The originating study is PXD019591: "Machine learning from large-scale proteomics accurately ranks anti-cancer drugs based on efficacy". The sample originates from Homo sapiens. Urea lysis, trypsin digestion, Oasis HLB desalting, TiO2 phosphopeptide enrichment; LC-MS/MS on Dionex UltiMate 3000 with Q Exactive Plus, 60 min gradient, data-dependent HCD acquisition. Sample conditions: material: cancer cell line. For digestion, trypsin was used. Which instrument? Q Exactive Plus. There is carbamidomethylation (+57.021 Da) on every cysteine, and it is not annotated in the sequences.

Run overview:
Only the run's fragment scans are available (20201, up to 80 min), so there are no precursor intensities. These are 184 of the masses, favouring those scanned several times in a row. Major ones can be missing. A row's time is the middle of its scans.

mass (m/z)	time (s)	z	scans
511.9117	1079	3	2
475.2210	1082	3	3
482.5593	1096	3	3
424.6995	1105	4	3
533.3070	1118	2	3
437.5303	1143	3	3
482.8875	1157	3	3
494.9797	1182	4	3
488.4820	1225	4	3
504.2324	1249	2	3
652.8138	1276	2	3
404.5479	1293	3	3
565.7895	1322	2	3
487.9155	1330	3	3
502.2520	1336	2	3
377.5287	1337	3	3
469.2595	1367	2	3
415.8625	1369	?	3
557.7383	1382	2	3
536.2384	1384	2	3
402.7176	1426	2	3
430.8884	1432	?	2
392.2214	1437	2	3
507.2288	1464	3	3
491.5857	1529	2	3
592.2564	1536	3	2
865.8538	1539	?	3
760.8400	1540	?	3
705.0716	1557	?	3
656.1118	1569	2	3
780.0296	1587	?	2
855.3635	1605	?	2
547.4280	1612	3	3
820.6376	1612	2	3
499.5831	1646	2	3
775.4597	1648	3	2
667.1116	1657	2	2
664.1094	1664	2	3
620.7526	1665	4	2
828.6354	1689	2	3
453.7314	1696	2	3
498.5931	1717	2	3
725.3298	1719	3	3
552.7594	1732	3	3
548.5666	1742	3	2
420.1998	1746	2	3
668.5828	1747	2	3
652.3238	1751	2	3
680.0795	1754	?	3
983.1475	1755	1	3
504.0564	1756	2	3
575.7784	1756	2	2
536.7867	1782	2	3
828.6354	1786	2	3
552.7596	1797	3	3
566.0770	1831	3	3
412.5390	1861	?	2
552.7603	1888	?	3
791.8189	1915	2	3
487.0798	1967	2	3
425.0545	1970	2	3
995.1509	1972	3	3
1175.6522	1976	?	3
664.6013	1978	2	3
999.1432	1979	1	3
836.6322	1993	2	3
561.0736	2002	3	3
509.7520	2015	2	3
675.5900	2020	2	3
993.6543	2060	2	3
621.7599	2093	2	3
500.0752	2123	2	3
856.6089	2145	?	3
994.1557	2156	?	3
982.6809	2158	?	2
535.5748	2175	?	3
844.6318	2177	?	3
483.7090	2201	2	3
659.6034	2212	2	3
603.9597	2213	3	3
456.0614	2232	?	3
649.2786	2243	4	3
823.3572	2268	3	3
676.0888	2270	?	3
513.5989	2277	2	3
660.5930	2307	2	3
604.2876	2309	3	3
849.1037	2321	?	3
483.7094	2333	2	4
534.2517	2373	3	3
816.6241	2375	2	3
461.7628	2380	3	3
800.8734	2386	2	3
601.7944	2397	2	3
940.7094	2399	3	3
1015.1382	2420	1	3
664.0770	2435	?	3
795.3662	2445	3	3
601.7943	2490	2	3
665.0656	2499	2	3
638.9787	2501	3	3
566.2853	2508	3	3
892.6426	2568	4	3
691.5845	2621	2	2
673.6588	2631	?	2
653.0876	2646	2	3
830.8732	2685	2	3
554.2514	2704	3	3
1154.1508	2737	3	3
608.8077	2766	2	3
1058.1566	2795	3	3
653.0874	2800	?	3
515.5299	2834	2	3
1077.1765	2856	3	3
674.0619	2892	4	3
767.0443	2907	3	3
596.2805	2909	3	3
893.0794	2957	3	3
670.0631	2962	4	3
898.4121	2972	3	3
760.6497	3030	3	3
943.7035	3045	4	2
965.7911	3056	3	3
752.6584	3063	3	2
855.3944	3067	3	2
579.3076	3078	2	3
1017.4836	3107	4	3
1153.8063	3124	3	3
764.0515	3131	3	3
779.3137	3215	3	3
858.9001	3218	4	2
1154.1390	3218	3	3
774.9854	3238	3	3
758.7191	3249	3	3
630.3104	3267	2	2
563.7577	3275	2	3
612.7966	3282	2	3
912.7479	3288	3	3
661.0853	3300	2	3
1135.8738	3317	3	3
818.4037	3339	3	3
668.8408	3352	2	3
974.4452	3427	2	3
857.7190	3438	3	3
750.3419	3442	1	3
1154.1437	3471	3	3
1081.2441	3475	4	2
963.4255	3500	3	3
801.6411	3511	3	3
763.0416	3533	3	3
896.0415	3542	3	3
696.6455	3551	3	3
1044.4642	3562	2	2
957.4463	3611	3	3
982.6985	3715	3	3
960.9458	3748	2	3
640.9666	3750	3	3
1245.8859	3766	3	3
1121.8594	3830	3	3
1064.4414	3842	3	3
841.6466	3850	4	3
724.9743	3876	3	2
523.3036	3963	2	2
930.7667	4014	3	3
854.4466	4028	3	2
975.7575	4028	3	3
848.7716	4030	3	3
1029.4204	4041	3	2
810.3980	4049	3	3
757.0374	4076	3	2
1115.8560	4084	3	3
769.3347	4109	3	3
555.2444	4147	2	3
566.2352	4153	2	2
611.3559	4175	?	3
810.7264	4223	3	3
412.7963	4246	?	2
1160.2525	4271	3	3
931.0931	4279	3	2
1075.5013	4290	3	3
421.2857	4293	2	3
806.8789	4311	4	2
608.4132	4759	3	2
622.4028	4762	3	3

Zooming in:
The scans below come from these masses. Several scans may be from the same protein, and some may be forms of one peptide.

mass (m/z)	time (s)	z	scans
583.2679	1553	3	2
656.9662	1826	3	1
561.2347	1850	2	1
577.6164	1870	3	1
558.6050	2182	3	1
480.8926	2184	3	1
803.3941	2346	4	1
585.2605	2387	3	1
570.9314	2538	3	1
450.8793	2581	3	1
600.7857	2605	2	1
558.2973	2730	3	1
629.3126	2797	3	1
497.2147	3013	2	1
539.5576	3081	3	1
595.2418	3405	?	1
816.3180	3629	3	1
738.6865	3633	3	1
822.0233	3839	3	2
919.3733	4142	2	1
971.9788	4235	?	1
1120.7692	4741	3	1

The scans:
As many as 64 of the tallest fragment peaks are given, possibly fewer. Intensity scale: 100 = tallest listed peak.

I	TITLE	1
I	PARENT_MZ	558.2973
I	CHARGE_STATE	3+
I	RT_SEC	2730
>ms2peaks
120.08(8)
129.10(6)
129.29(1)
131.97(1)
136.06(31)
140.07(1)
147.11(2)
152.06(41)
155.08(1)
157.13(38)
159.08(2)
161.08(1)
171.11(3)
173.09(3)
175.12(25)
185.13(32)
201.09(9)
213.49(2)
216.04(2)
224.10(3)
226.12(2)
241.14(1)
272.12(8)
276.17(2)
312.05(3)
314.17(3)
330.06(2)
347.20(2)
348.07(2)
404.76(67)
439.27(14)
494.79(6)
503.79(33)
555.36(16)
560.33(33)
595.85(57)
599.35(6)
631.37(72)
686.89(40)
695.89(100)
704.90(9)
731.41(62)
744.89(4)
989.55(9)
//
Peak labels:
a2 157.13
int AE-CO 173.09
y1 175.12
b2 185.13
int AE 201.09
int AEA 272.12
b3 314.17
y7++ 404.76
y8-H3PO4++ 439.27
y9-H3PO4++ 503.79
y5 555.36
y10-H3PO4++ 560.33
y11-H3PO4++ 595.85
y12-H3PO4++ 631.37
y13-H3PO4++ 695.89
y14-H3PO4++ 731.41
y13++ 744.89
Interpretation: LAEAALES[+79.9663]PRPALVR
Match probability: 0.99
Not ruled out: n/a
From: Na(+)/H(+) exchange regulatory cofactor NHE-RF1 (NHERF1, O14745)

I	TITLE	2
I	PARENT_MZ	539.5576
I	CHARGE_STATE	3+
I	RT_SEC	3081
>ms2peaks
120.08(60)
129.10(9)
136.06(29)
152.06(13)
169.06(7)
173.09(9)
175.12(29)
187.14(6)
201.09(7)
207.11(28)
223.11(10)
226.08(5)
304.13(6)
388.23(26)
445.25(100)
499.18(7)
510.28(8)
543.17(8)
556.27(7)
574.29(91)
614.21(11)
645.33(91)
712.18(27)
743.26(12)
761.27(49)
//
Peak labels:
Imm-F 120.08
b2-H2O 169.06
int AE-CO 173.09
y1 175.12
int AE 201.09
y4 388.23
y5 445.25
y6 574.29
b7-H3PO4 614.21
y7 645.33
b7 712.18
b8-H3PO4 761.27
Interpretation: ADS[+79.9663]GEGDFLAEGGGVR
Match probability: 0.99
Not ruled out: n/a
From: Fibrinogen alpha chain (FGA, P02671)

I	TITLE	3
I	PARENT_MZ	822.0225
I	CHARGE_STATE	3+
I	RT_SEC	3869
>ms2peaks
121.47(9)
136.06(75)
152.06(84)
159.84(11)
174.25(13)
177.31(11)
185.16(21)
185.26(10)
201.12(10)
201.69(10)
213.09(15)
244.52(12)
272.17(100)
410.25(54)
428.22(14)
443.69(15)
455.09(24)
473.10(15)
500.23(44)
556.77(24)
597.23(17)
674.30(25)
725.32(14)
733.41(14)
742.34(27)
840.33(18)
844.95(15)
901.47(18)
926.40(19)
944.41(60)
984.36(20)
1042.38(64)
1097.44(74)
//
Peak labels:
int LS 201.12
int PD 213.09
y2 272.17
b4-H3PO4 410.25
y4-H3PO4 428.22
b8-H3PO4++ 443.69
b9-H3PO4++ 500.23
b10-H3PO4++ 556.77
y5 597.23
b6-H3PO4 674.30
y7-H3PO4 742.34
y9-H3PO4 944.41
b8 984.36
y9 1042.38
b9 1097.44
Interpretation: GRLT[+79.9663]PS[+79.9663]PDIIVLSDNEASS[+79.9663]PR
Match probability: 0.95
Not ruled out: GRLT[+79.9663]PS[+79.9663]PDIIVLSDNEAS[+79.9663]SPR [0.05]
Positional isomers that this scan does not fully resolve.
From: Transcriptional repressor p66-beta (GATAD2B, Q8WXI9)

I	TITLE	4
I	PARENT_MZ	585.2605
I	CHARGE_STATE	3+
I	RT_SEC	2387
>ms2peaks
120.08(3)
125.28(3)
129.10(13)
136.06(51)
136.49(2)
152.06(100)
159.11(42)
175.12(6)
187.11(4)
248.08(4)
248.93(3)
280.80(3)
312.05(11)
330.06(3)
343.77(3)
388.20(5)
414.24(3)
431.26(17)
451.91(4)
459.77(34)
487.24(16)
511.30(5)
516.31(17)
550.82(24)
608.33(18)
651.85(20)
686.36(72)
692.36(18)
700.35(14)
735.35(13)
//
Peak labels:
a2 159.11
y1 175.12
b2 187.11
y4 414.24
y8++ 431.26
y9++ 459.77
y5 511.30
y10++ 516.31
y11-H3PO4++ 550.82
y12-H3PO4++ 608.33
y13-H3PO4++ 651.85
y14-H3PO4++ 735.35
Interpretation: SVS[+79.9663]SDS[+79.9663]LGPPRPAPAR
Match probability: 0.90
Not ruled out: SVSS[+79.9663]DS[+79.9663]LGPPRPAPAR [0.05]
Positional isomers that this scan does not fully resolve.
From: Calmodulin-regulated spectrin-associated protein 3 (CAMSAP3, Q9P1Y5)

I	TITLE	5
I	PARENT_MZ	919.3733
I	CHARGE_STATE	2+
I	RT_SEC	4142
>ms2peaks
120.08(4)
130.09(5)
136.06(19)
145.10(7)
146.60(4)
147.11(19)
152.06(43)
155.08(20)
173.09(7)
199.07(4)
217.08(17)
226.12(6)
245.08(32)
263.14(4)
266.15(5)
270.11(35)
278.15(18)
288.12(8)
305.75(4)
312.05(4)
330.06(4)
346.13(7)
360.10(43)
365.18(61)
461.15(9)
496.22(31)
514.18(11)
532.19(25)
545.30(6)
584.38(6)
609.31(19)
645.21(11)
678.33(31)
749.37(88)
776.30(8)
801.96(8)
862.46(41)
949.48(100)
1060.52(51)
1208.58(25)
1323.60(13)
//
Peak labels:
y1-NH3 130.09
a2 145.10
y1 147.11
b2-H2O 155.08
b2 173.09
int TD-H2O 199.07
int TD 217.08
int DE 245.08
b3-H2O 270.11
y2 278.15
b3 288.12
int TDE 346.13
int DED 360.10
y3 365.18
y4 496.22
b5-H2O 514.18
b5 532.19
y5 609.31
b6-H2O 645.21
y6-H3PO4 678.33
y7-H3PO4 749.37
y6 776.30
y8-H3PO4 862.46
y9-H3PO4 949.48
y11-H3PO4 1208.58
y12-H3PO4 1323.60
Interpretation: ATDEDMQSLAS[+79.9663]LMSMK
Match probability: 0.99
Not ruled out: n/a
From: EH domain-binding protein 1 (EHBP1, Q8NDI1)

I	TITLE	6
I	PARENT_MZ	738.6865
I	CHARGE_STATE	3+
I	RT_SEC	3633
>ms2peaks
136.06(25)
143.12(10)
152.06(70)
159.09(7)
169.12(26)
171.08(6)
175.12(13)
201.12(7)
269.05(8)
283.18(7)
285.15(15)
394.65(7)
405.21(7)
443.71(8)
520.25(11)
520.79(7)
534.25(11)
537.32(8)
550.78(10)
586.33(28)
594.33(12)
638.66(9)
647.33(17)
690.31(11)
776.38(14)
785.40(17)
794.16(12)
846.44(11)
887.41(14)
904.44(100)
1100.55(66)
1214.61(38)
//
Peak labels:
b2-H3PO4 171.08
y1 175.12
b2 269.05
y3 405.21
y7-H2O++ 443.71
int PPPNN 520.25
y4 534.25
y9++ 550.78
y5 647.33
y6 776.38
y7-NH3 887.41
y7 904.44
y9 1100.55
y10 1214.61
Interpretation: ST[+79.9663]PPPNNLVNPVQELETER
Match probability: 0.75
Not ruled out: S[+79.9663]TPPPNNLVNPVQELETER [0.25]
Positional isomers that this scan does not fully resolve.
From: EH domain-binding protein 1 (EHBP1, Q8NDI1)

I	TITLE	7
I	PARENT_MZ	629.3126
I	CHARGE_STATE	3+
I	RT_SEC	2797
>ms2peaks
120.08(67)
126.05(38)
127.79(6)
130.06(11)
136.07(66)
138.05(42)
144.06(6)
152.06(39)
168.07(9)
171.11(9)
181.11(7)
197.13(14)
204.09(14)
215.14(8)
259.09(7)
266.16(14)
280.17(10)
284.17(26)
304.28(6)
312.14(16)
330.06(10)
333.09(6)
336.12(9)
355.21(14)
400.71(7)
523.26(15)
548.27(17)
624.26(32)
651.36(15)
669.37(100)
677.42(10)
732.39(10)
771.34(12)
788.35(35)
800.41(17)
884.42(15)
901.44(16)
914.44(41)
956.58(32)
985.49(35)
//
Peak labels:
b2-H2O++ 120.08
y8++ 400.71
y8 800.41
b8-NH3 884.42
b8 901.44
y9 914.44
y10 985.49
Interpretation: KQDSKEANANGSSPEPVK
Match probability: 0.60
Not ruled out: n/a
From: MAP7 domain-containing protein 1 (MAP7D1, Q3KQU3), if the peptide is right

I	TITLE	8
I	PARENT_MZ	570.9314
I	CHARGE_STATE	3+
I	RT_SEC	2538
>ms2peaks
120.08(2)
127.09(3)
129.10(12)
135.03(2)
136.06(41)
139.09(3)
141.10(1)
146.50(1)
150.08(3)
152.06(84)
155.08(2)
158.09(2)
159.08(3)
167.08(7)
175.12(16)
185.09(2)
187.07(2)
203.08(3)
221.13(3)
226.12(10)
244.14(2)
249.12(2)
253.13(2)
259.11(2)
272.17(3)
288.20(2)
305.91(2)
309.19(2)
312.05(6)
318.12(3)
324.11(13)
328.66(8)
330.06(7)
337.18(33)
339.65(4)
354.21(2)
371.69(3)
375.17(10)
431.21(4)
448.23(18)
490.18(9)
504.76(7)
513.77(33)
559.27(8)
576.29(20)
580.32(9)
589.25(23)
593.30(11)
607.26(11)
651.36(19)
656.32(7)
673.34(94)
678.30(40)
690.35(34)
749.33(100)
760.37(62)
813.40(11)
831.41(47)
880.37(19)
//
Peak labels:
y1-NH3 158.09
int AS 159.08
int PS-H2O 167.08
y1 175.12
int PS 185.09
int AM 203.08
int PQ 226.12
y2-NH3 318.12
b2 324.11
y5-NH3++ 328.66
y5++ 337.18
b6++ 339.65
y6-H2O++ 371.69
b7++ 375.17
y3-NH3 431.21
y3 448.23
b4-H2O 490.18
y4-NH3 559.27
y4 576.29
b6-H3PO4 580.32
b5-H2O 589.25
b5 607.26
b7-H3PO4 651.36
y5-NH3 656.32
y5 673.34
b6 678.30
b7 749.33
y6 760.37
y7-H2O 813.40
y7 831.41
b8 880.37
Interpretation: RS[+79.9663]PSVAAMASPQLCR
Match probability: 0.90
Not ruled out: RSPS[+79.9663]VAAMASPQLCR [0.10]
Positional isomers that this scan does not fully resolve.
From: Isoform 2 of 3-mercaptopyruvate sulfurtransferase (MPST, P25325-2)

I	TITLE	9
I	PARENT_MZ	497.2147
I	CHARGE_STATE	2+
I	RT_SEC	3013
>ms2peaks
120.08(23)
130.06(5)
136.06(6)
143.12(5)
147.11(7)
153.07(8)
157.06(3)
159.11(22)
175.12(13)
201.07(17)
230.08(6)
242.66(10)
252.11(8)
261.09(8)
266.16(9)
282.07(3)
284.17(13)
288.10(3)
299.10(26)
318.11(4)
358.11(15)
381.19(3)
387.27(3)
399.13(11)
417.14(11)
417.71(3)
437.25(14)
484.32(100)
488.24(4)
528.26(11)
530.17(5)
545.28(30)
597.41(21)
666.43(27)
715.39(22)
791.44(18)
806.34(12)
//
Peak labels: nothing assigned
Interpretation: none found

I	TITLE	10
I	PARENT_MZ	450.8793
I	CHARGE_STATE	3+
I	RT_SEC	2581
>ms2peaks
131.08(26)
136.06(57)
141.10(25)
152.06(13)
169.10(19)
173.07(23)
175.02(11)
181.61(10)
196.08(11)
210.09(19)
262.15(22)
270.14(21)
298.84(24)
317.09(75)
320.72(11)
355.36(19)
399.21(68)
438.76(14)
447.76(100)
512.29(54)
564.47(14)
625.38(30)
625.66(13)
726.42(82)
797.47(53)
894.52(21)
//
Peak labels:
int PA-CO 141.10
int PA 169.10
y2 262.15
int PAT 270.14
y3 399.21
y8-H2O++ 438.76
y8++ 447.76
y4 512.29
y5 625.38
y6 726.42
y7 797.47
y8 894.52
Interpretation: AS[+79.9663]SMPATLLHSR
Match probability: 0.60
Not ruled out: ASS[+79.9663]MPATLLHSR [0.40]
Positional isomers that this scan does not fully resolve.
From: KN motif and ankyrin repeat domain-containing protein 4 (KANK4, Q5T7N3)

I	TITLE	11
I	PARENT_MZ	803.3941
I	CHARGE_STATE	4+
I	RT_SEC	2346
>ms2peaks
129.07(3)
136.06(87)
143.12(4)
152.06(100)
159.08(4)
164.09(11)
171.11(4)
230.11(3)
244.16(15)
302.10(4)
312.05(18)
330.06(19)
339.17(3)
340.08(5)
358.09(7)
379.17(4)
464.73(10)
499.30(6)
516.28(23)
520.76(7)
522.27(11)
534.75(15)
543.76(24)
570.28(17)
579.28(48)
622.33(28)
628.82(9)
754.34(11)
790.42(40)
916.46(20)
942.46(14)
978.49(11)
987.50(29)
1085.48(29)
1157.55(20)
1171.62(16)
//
Peak labels:
int GA 129.07
int AV-CO 143.12
int SA 159.08
int AV 171.11
int QT 230.11
y2 244.16
b10+++ 339.17
int PSGH 379.17
b9++ 464.73
b4 499.30
b11-H2O++ 534.75
b11++ 543.76
b12-H2O++ 570.28
b12++ 579.28
y6 622.33
b13++ 628.82
y8 790.42
y10-H3PO4 916.46
y20++ 942.46
y11-H3PO4 987.50
y11 1085.48
b12 1157.55
y13-H3PO4 1171.62
Interpretation: RKVDEGAGDSAAVASGGAQTLALAGS[+79.9663]PAPSGHPK
Match probability: 0.90
Not ruled out: n/a
From: Opioid growth factor receptor (OGFR, Q9NZT2)

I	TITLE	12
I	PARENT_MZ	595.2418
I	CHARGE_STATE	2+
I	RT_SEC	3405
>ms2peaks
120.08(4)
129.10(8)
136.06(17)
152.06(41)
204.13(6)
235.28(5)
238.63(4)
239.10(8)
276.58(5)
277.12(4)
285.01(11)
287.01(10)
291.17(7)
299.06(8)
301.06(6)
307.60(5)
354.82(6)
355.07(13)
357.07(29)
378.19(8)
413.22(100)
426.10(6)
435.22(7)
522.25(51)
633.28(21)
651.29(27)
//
Peak labels:
Imm-F 120.08
y1-H2O 129.10
y2 204.13
y3 291.17
y4 378.19
b3 426.10
y5 435.22
y6 522.25
y7-H2O 633.28
y7 651.29
Interpretation: [-17.0265]-QFS[+79.9663]LESGSSGK
Match probability: 0.99
Not ruled out: n/a
From: Fibroblast growth factor receptor 4 (FGFR4, P22455)

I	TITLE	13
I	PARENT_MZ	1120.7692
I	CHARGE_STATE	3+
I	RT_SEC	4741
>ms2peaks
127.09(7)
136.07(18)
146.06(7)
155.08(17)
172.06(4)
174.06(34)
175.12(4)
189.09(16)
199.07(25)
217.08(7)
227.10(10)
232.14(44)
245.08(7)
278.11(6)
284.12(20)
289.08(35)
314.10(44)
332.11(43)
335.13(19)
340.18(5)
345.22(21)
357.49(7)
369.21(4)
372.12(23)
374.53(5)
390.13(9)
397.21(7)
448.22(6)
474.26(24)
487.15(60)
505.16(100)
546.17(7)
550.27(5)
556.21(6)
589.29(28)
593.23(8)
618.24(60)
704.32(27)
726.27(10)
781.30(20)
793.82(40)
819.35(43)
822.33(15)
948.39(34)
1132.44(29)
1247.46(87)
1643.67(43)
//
Peak labels:
int GP-CO 127.09
Imm-Y 136.07
a1 146.06
int GP 155.08
b1 174.06
y1 175.12
int DT-CO 189.09
int DT-H2O 199.07
int DT 217.08
int PE 227.10
y2 232.14
int DE 245.08
int NY 278.11
int GPE 284.12
b2 289.08
int DTD-H2O 314.10
int DTD 332.11
int GNY 335.13
int PEL 340.18
y3 345.22
b3-H2O 372.12
b3 390.13
int IGPE 397.21
y4 474.26
b4-H2O 487.15
b4 505.16
y5 589.29
b5 618.24
y6 704.32
b6 781.30
y14-H3PO4++ 793.82
y7 819.35
y15-H3PO4++ 822.33
y8 948.39
y10-H3PO4 1132.44
y11-H3PO4 1247.46
y15-H3PO4 1643.67
Interpretation: [+42.0106]-MDTDLYDEFGNYIGPELDS[+79.9663]DEDDDELGR
Match probability: 0.99
Not ruled out: n/a
From: 116 kDa U5 small nuclear ribonucleoprotein component (EFTUD2, Q15029)

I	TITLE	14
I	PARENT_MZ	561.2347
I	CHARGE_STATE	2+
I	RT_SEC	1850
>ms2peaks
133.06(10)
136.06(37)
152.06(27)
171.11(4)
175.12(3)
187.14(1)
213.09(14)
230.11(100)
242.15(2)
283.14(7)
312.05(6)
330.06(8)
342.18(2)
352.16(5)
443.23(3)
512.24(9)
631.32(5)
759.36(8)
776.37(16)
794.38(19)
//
Peak labels:
y1 133.06
b2 171.11
y2-NH3 213.09
y2 230.11
b3 242.15
int PGQ 283.14
b5 443.23
y5 512.24
b9-H3PO4 794.38
Interpretation: LGASNS[+79.9663]PGQPN
Match probability: 0.98
Not ruled out: n/a
From: RNA-binding protein 25 (RBM25, P49756)

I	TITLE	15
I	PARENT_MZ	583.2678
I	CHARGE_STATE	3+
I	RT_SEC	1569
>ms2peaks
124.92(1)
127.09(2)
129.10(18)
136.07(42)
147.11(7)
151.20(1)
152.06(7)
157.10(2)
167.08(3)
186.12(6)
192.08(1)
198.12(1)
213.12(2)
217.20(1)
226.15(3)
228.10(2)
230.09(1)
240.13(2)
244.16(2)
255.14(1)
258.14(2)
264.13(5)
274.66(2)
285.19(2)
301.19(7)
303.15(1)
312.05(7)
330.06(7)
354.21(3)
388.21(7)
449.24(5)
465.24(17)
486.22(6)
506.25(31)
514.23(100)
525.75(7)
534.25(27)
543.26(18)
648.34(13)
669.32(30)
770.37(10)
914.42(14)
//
Peak labels:
a2 129.10
y1 147.11
b2 157.10
y2-NH3 258.14
b6-H3PO4++ 274.66
b3 285.19
b4-H3PO4 354.21
y4 449.24
y5 506.25
y6 669.32
y7 770.37
y9 914.42
Interpretation: VGKS[+79.9663]PPSTGSTYGSSQK
Match probability: 0.95
Not ruled out: n/a
From: Thyroid hormone receptor-associated protein 3 (THRAP3, Q9Y2W1)

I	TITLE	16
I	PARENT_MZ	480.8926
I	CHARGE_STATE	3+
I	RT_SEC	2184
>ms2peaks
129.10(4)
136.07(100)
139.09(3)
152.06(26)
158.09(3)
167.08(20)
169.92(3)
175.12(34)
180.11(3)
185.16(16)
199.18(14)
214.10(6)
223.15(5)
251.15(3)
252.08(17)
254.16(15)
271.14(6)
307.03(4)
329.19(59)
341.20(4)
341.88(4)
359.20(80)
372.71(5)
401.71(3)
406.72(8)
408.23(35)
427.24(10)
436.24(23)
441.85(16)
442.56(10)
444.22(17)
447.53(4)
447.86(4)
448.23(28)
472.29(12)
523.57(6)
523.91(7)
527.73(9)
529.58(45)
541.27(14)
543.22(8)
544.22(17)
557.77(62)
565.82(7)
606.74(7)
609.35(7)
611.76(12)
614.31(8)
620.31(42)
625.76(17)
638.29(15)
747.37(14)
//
Peak labels:
y1-NH3 158.09
y1 175.12
y4-NH3++ 214.10
b2 254.16
y5++ 271.14
y3 329.19
b8-H3PO4++ 401.71
b4 408.23
y4 444.22
p-H3PO4+++ 448.23
y5 541.27
b6 620.31
Interpretation: RPPGPDLS[+79.9663]PDGPR
Match probability: 0.99
Not ruled out: n/a
From: Fibroblast growth factor receptor 4 (FGFR4, P22455)

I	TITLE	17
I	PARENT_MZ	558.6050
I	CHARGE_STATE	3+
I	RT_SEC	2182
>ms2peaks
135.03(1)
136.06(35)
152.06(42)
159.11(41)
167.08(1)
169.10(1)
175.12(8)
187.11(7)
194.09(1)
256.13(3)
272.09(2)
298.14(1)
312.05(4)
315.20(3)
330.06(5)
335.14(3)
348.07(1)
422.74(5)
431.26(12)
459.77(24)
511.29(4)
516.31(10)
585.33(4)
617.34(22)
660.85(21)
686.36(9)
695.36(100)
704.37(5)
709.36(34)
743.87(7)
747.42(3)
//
Compared with scan 4, this peptide measures about 79.97 Da lighter. Shared peaks include that scan's b2, y1, y5, y8++, y9++ and y10++.
Peak labels:
a2 159.11
b2-H2O 169.10
y1 175.12
b2 187.11
b3-H3PO4 256.13
y8-NH3++ 422.74
y8++ 431.26
y9++ 459.77
y5 511.29
y10++ 516.31
y12++ 617.34
y13++ 660.85
y14-H3PO4++ 695.36
Interpretation: SVS[+79.9663]SDSLGPPRPAPAR
Match probability: 0.90
Not ruled out: S[+79.9663]VSSDSLGPPRPAPAR [0.05]
Positional isomers that this scan does not fully resolve.
From: Calmodulin-regulated spectrin-associated protein 3 (CAMSAP3, Q9P1Y5)

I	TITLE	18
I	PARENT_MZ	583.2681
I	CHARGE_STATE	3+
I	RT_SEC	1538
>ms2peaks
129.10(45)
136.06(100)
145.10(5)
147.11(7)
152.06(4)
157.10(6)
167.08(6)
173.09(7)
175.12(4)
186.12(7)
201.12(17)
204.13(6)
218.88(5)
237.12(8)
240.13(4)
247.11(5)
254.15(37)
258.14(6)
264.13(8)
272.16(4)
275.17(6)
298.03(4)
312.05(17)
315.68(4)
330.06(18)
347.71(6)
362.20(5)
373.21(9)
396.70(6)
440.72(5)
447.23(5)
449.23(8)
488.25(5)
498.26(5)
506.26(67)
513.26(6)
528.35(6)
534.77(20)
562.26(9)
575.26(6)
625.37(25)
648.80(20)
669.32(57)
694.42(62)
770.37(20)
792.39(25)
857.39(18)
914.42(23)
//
The same precursor as scan 15. Recurring here: that scan's b2, y1, y4, y5, y6, y7 and y9.
Peak labels:
a2 129.10
y1 147.11
b2 157.10
y3-NH3++ 173.09
int GK 186.12
y2-NH3 258.14
y2 275.17
y3 362.20
b10-H3PO4++ 440.72
y4 449.23
y5-H2O 488.25
y5 506.26
y13++ 648.80
y6 669.32
y7 770.37
y8 857.39
y9 914.42
Interpretation: VGKS[+79.9663]PPSTGSTYGSSQK
Match probability: 0.95
Not ruled out: n/a
From: Thyroid hormone receptor-associated protein 3 (THRAP3, Q9Y2W1)

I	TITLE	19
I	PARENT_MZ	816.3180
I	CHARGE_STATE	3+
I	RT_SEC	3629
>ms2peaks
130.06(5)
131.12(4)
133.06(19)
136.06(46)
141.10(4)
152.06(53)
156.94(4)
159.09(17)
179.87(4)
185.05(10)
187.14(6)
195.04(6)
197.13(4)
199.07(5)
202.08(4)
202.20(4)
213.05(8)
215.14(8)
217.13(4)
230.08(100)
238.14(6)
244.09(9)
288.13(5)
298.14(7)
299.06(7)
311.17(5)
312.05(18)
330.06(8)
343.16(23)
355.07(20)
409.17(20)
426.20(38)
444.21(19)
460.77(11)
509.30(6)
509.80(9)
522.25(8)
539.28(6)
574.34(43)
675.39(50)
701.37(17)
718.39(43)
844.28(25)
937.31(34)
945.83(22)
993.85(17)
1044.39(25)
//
Peak labels: nothing assigned
Interpretation: no confident match

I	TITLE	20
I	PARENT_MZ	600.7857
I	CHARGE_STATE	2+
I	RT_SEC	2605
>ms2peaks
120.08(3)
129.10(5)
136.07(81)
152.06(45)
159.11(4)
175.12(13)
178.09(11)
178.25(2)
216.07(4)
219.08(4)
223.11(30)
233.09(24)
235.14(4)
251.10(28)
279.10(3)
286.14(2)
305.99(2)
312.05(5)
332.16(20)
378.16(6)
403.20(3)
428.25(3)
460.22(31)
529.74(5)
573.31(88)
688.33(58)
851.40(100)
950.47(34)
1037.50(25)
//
Peak labels:
y1 175.12
a2 223.11
b2-H2O 233.09
b2 251.10
int DY 279.10
b3-H2O 332.16
y7 851.40
y8 950.47
y9 1037.50
Interpretation: YSVLNDYNGR
Match probability: 0.40
Not ruled out: YSLVNDYNGR [0.20]
These differ by one swap of neighbours.

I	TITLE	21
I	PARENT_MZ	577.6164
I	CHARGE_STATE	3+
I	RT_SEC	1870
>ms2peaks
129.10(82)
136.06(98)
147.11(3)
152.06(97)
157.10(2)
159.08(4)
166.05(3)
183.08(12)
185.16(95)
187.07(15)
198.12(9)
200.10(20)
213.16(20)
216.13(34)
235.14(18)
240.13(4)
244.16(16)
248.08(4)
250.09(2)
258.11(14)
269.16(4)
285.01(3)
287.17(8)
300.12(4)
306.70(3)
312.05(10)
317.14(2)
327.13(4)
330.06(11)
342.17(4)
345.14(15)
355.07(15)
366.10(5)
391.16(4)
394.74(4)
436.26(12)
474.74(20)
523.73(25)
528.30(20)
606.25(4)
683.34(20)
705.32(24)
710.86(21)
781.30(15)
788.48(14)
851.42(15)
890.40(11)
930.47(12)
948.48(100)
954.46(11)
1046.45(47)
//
Peak labels:
y1-H2O 129.10
y1 147.11
y3-H3PO4++ 157.10
a2 185.16
b2 213.16
y2 244.16
int GEA 258.11
int ASK-H2O 269.16
int ASK 287.17
y7-H3PO4++ 342.17
int GEAS 345.14
y7++ 391.16
y10-H3PO4++ 474.74
y10++ 523.73
y7-H3PO4 683.34
y15-H3PO4++ 710.86
y7 781.30
y9-H3PO4 851.42
y10-H3PO4 948.48
y10 1046.45
Interpretation: LVGEASKPPAPSEGS[+79.9663]PK
Match probability: 0.80
Not ruled out: LVGEASKPPAPS[+79.9663]EGSPK [0.10]
Positional isomers that this scan does not fully resolve.
From: Calmodulin-regulated spectrin-associated protein 3 (CAMSAP3, Q9P1Y5)

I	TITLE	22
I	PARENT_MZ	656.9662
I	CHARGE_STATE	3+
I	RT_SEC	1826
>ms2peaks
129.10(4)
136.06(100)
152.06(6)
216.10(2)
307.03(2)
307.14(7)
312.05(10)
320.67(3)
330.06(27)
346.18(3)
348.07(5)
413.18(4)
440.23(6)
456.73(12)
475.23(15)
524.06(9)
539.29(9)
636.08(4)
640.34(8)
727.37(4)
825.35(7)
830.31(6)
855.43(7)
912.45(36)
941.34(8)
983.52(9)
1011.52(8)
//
Peak labels:
y1-H2O 129.10
int SQ 216.10
y2 307.14
b6++ 320.67
b4 440.23
b9++ 456.73
y4 475.23
b5 539.29
b6 640.34
b7 727.37
y7 830.31
b8 855.43
b9 912.45
y8-NH3 941.34
a10 983.52
b10 1011.52
Interpretation: RGPEVTSQGVQTSS[+79.9663]PACK
Match probability: 0.75
Not ruled out: RGPEVTSQGVQTS[+79.9663]SPACK [0.15]; RGPEVTSQGVQT[+79.9663]SSPACK [0.10]
Positional isomers that this scan does not fully resolve.
From: Ataxin-2 (ATXN2, Q99700)

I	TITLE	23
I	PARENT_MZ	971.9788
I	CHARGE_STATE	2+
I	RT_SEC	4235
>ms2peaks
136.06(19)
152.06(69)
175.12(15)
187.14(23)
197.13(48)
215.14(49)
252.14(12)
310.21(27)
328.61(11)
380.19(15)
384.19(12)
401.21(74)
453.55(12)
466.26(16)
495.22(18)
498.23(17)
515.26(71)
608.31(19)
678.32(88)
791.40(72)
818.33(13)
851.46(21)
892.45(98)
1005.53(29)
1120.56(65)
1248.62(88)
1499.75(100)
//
Peak labels:
y1 175.12
a2 187.14
b2-H2O 197.13
b2 215.14
b3-H2O 310.21
y3-NH3 384.19
y3 401.21
b4 495.22
y4-NH3 498.23
y4 515.26
y5 678.32
y6 791.40
y7 892.45
y8 1005.53
y9 1120.56
y10 1248.62
Interpretation: ITIS[+79.9663]SLQDLTLYNPER
Match probability: 0.80
Not ruled out: ITISS[+79.9663]LQDLTLYNPER [0.15]
Positional isomers that this scan does not fully resolve.
From: Insulin-like growth factor 2 mRNA-binding protein 1 (IGF2BP1, Q9NZI8)

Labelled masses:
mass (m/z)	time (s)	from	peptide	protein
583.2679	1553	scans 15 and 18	VGKS[+79.9663]PPSTGSTYGSSQK	THRAP3
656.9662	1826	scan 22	RGPEVTSQGVQTSS[+79.9663]PACK (site uncertain)	ATXN2
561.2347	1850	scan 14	LGASNS[+79.9663]PGQPN	RBM25
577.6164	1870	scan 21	LVGEASKPPAPSEGS[+79.9663]PK (site uncertain)	CAMSAP3
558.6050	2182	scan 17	SVS[+79.9663]SDSLGPPRPAPAR (site uncertain)	CAMSAP3
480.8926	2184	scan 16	RPPGPDLS[+79.9663]PDGPR	FGFR4
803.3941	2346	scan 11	RKVDEGAGDSAAVASGGAQTLALAGS[+79.9663]PAPSGHPK	OGFR
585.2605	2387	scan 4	SVS[+79.9663]SDS[+79.9663]LGPPRPAPAR (site uncertain)	CAMSAP3
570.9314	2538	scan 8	RS[+79.9663]PSVAAMASPQLCR (site uncertain)	MPST
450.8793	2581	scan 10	AS[+79.9663]SMPATLLHSR (site uncertain)	KANK4
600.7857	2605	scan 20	YSVLNDYNGR (only a guess)	-
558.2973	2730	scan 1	LAEAALES[+79.9663]PRPALVR	NHERF1
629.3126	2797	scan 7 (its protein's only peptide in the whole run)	KQDSKEANANGSSPEPVK (uncertain)	MAP7D1, if the peptide is right (rests on one peptide)
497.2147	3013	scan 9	no label	-
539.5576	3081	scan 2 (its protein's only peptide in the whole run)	ADS[+79.9663]GEGDFLAEGGGVR	FGA (rests on one peptide)
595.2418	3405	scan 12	[-17.0265]-QFS[+79.9663]LESGSSGK	FGFR4
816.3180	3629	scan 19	no label	-
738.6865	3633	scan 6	ST[+79.9663]PPPNNLVNPVQELETER (site uncertain)	EHBP1
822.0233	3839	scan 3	GRLT[+79.9663]PS[+79.9663]PDIIVLSDNEASS[+79.9663]PR (site uncertain)	GATAD2B
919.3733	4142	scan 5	ATDEDMQSLAS[+79.9663]LMSMK	EHBP1
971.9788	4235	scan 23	ITIS[+79.9663]SLQDLTLYNPER (site uncertain)	IGF2BP1
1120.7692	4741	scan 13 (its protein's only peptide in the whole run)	[+42.0106]-MDTDLYDEFGNYIGPELDS[+79.9663]DEDDDELGR	EFTUD2 (rests on one peptide)

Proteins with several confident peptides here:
- Scans 4, 17 and 21: 2 peptides of Calmodulin-regulated spectrin-associated protein 3 (CAMSAP3, Q9P1Y5). These scans cover residues 429-444 and 533-549 of its 1249 residues.
- Scans 5 and 6: 2 peptides of EH domain-binding protein 1 (EHBP1, Q8NDI1). These scans cover residues 164-179 and 377-395 of its 1231 residues.
- Scans 12 and 16: 2 peptides of Fibroblast growth factor receptor 4 (FGFR4, P22455). These scans cover residues 417-427 and 566-578 of its 802 residues.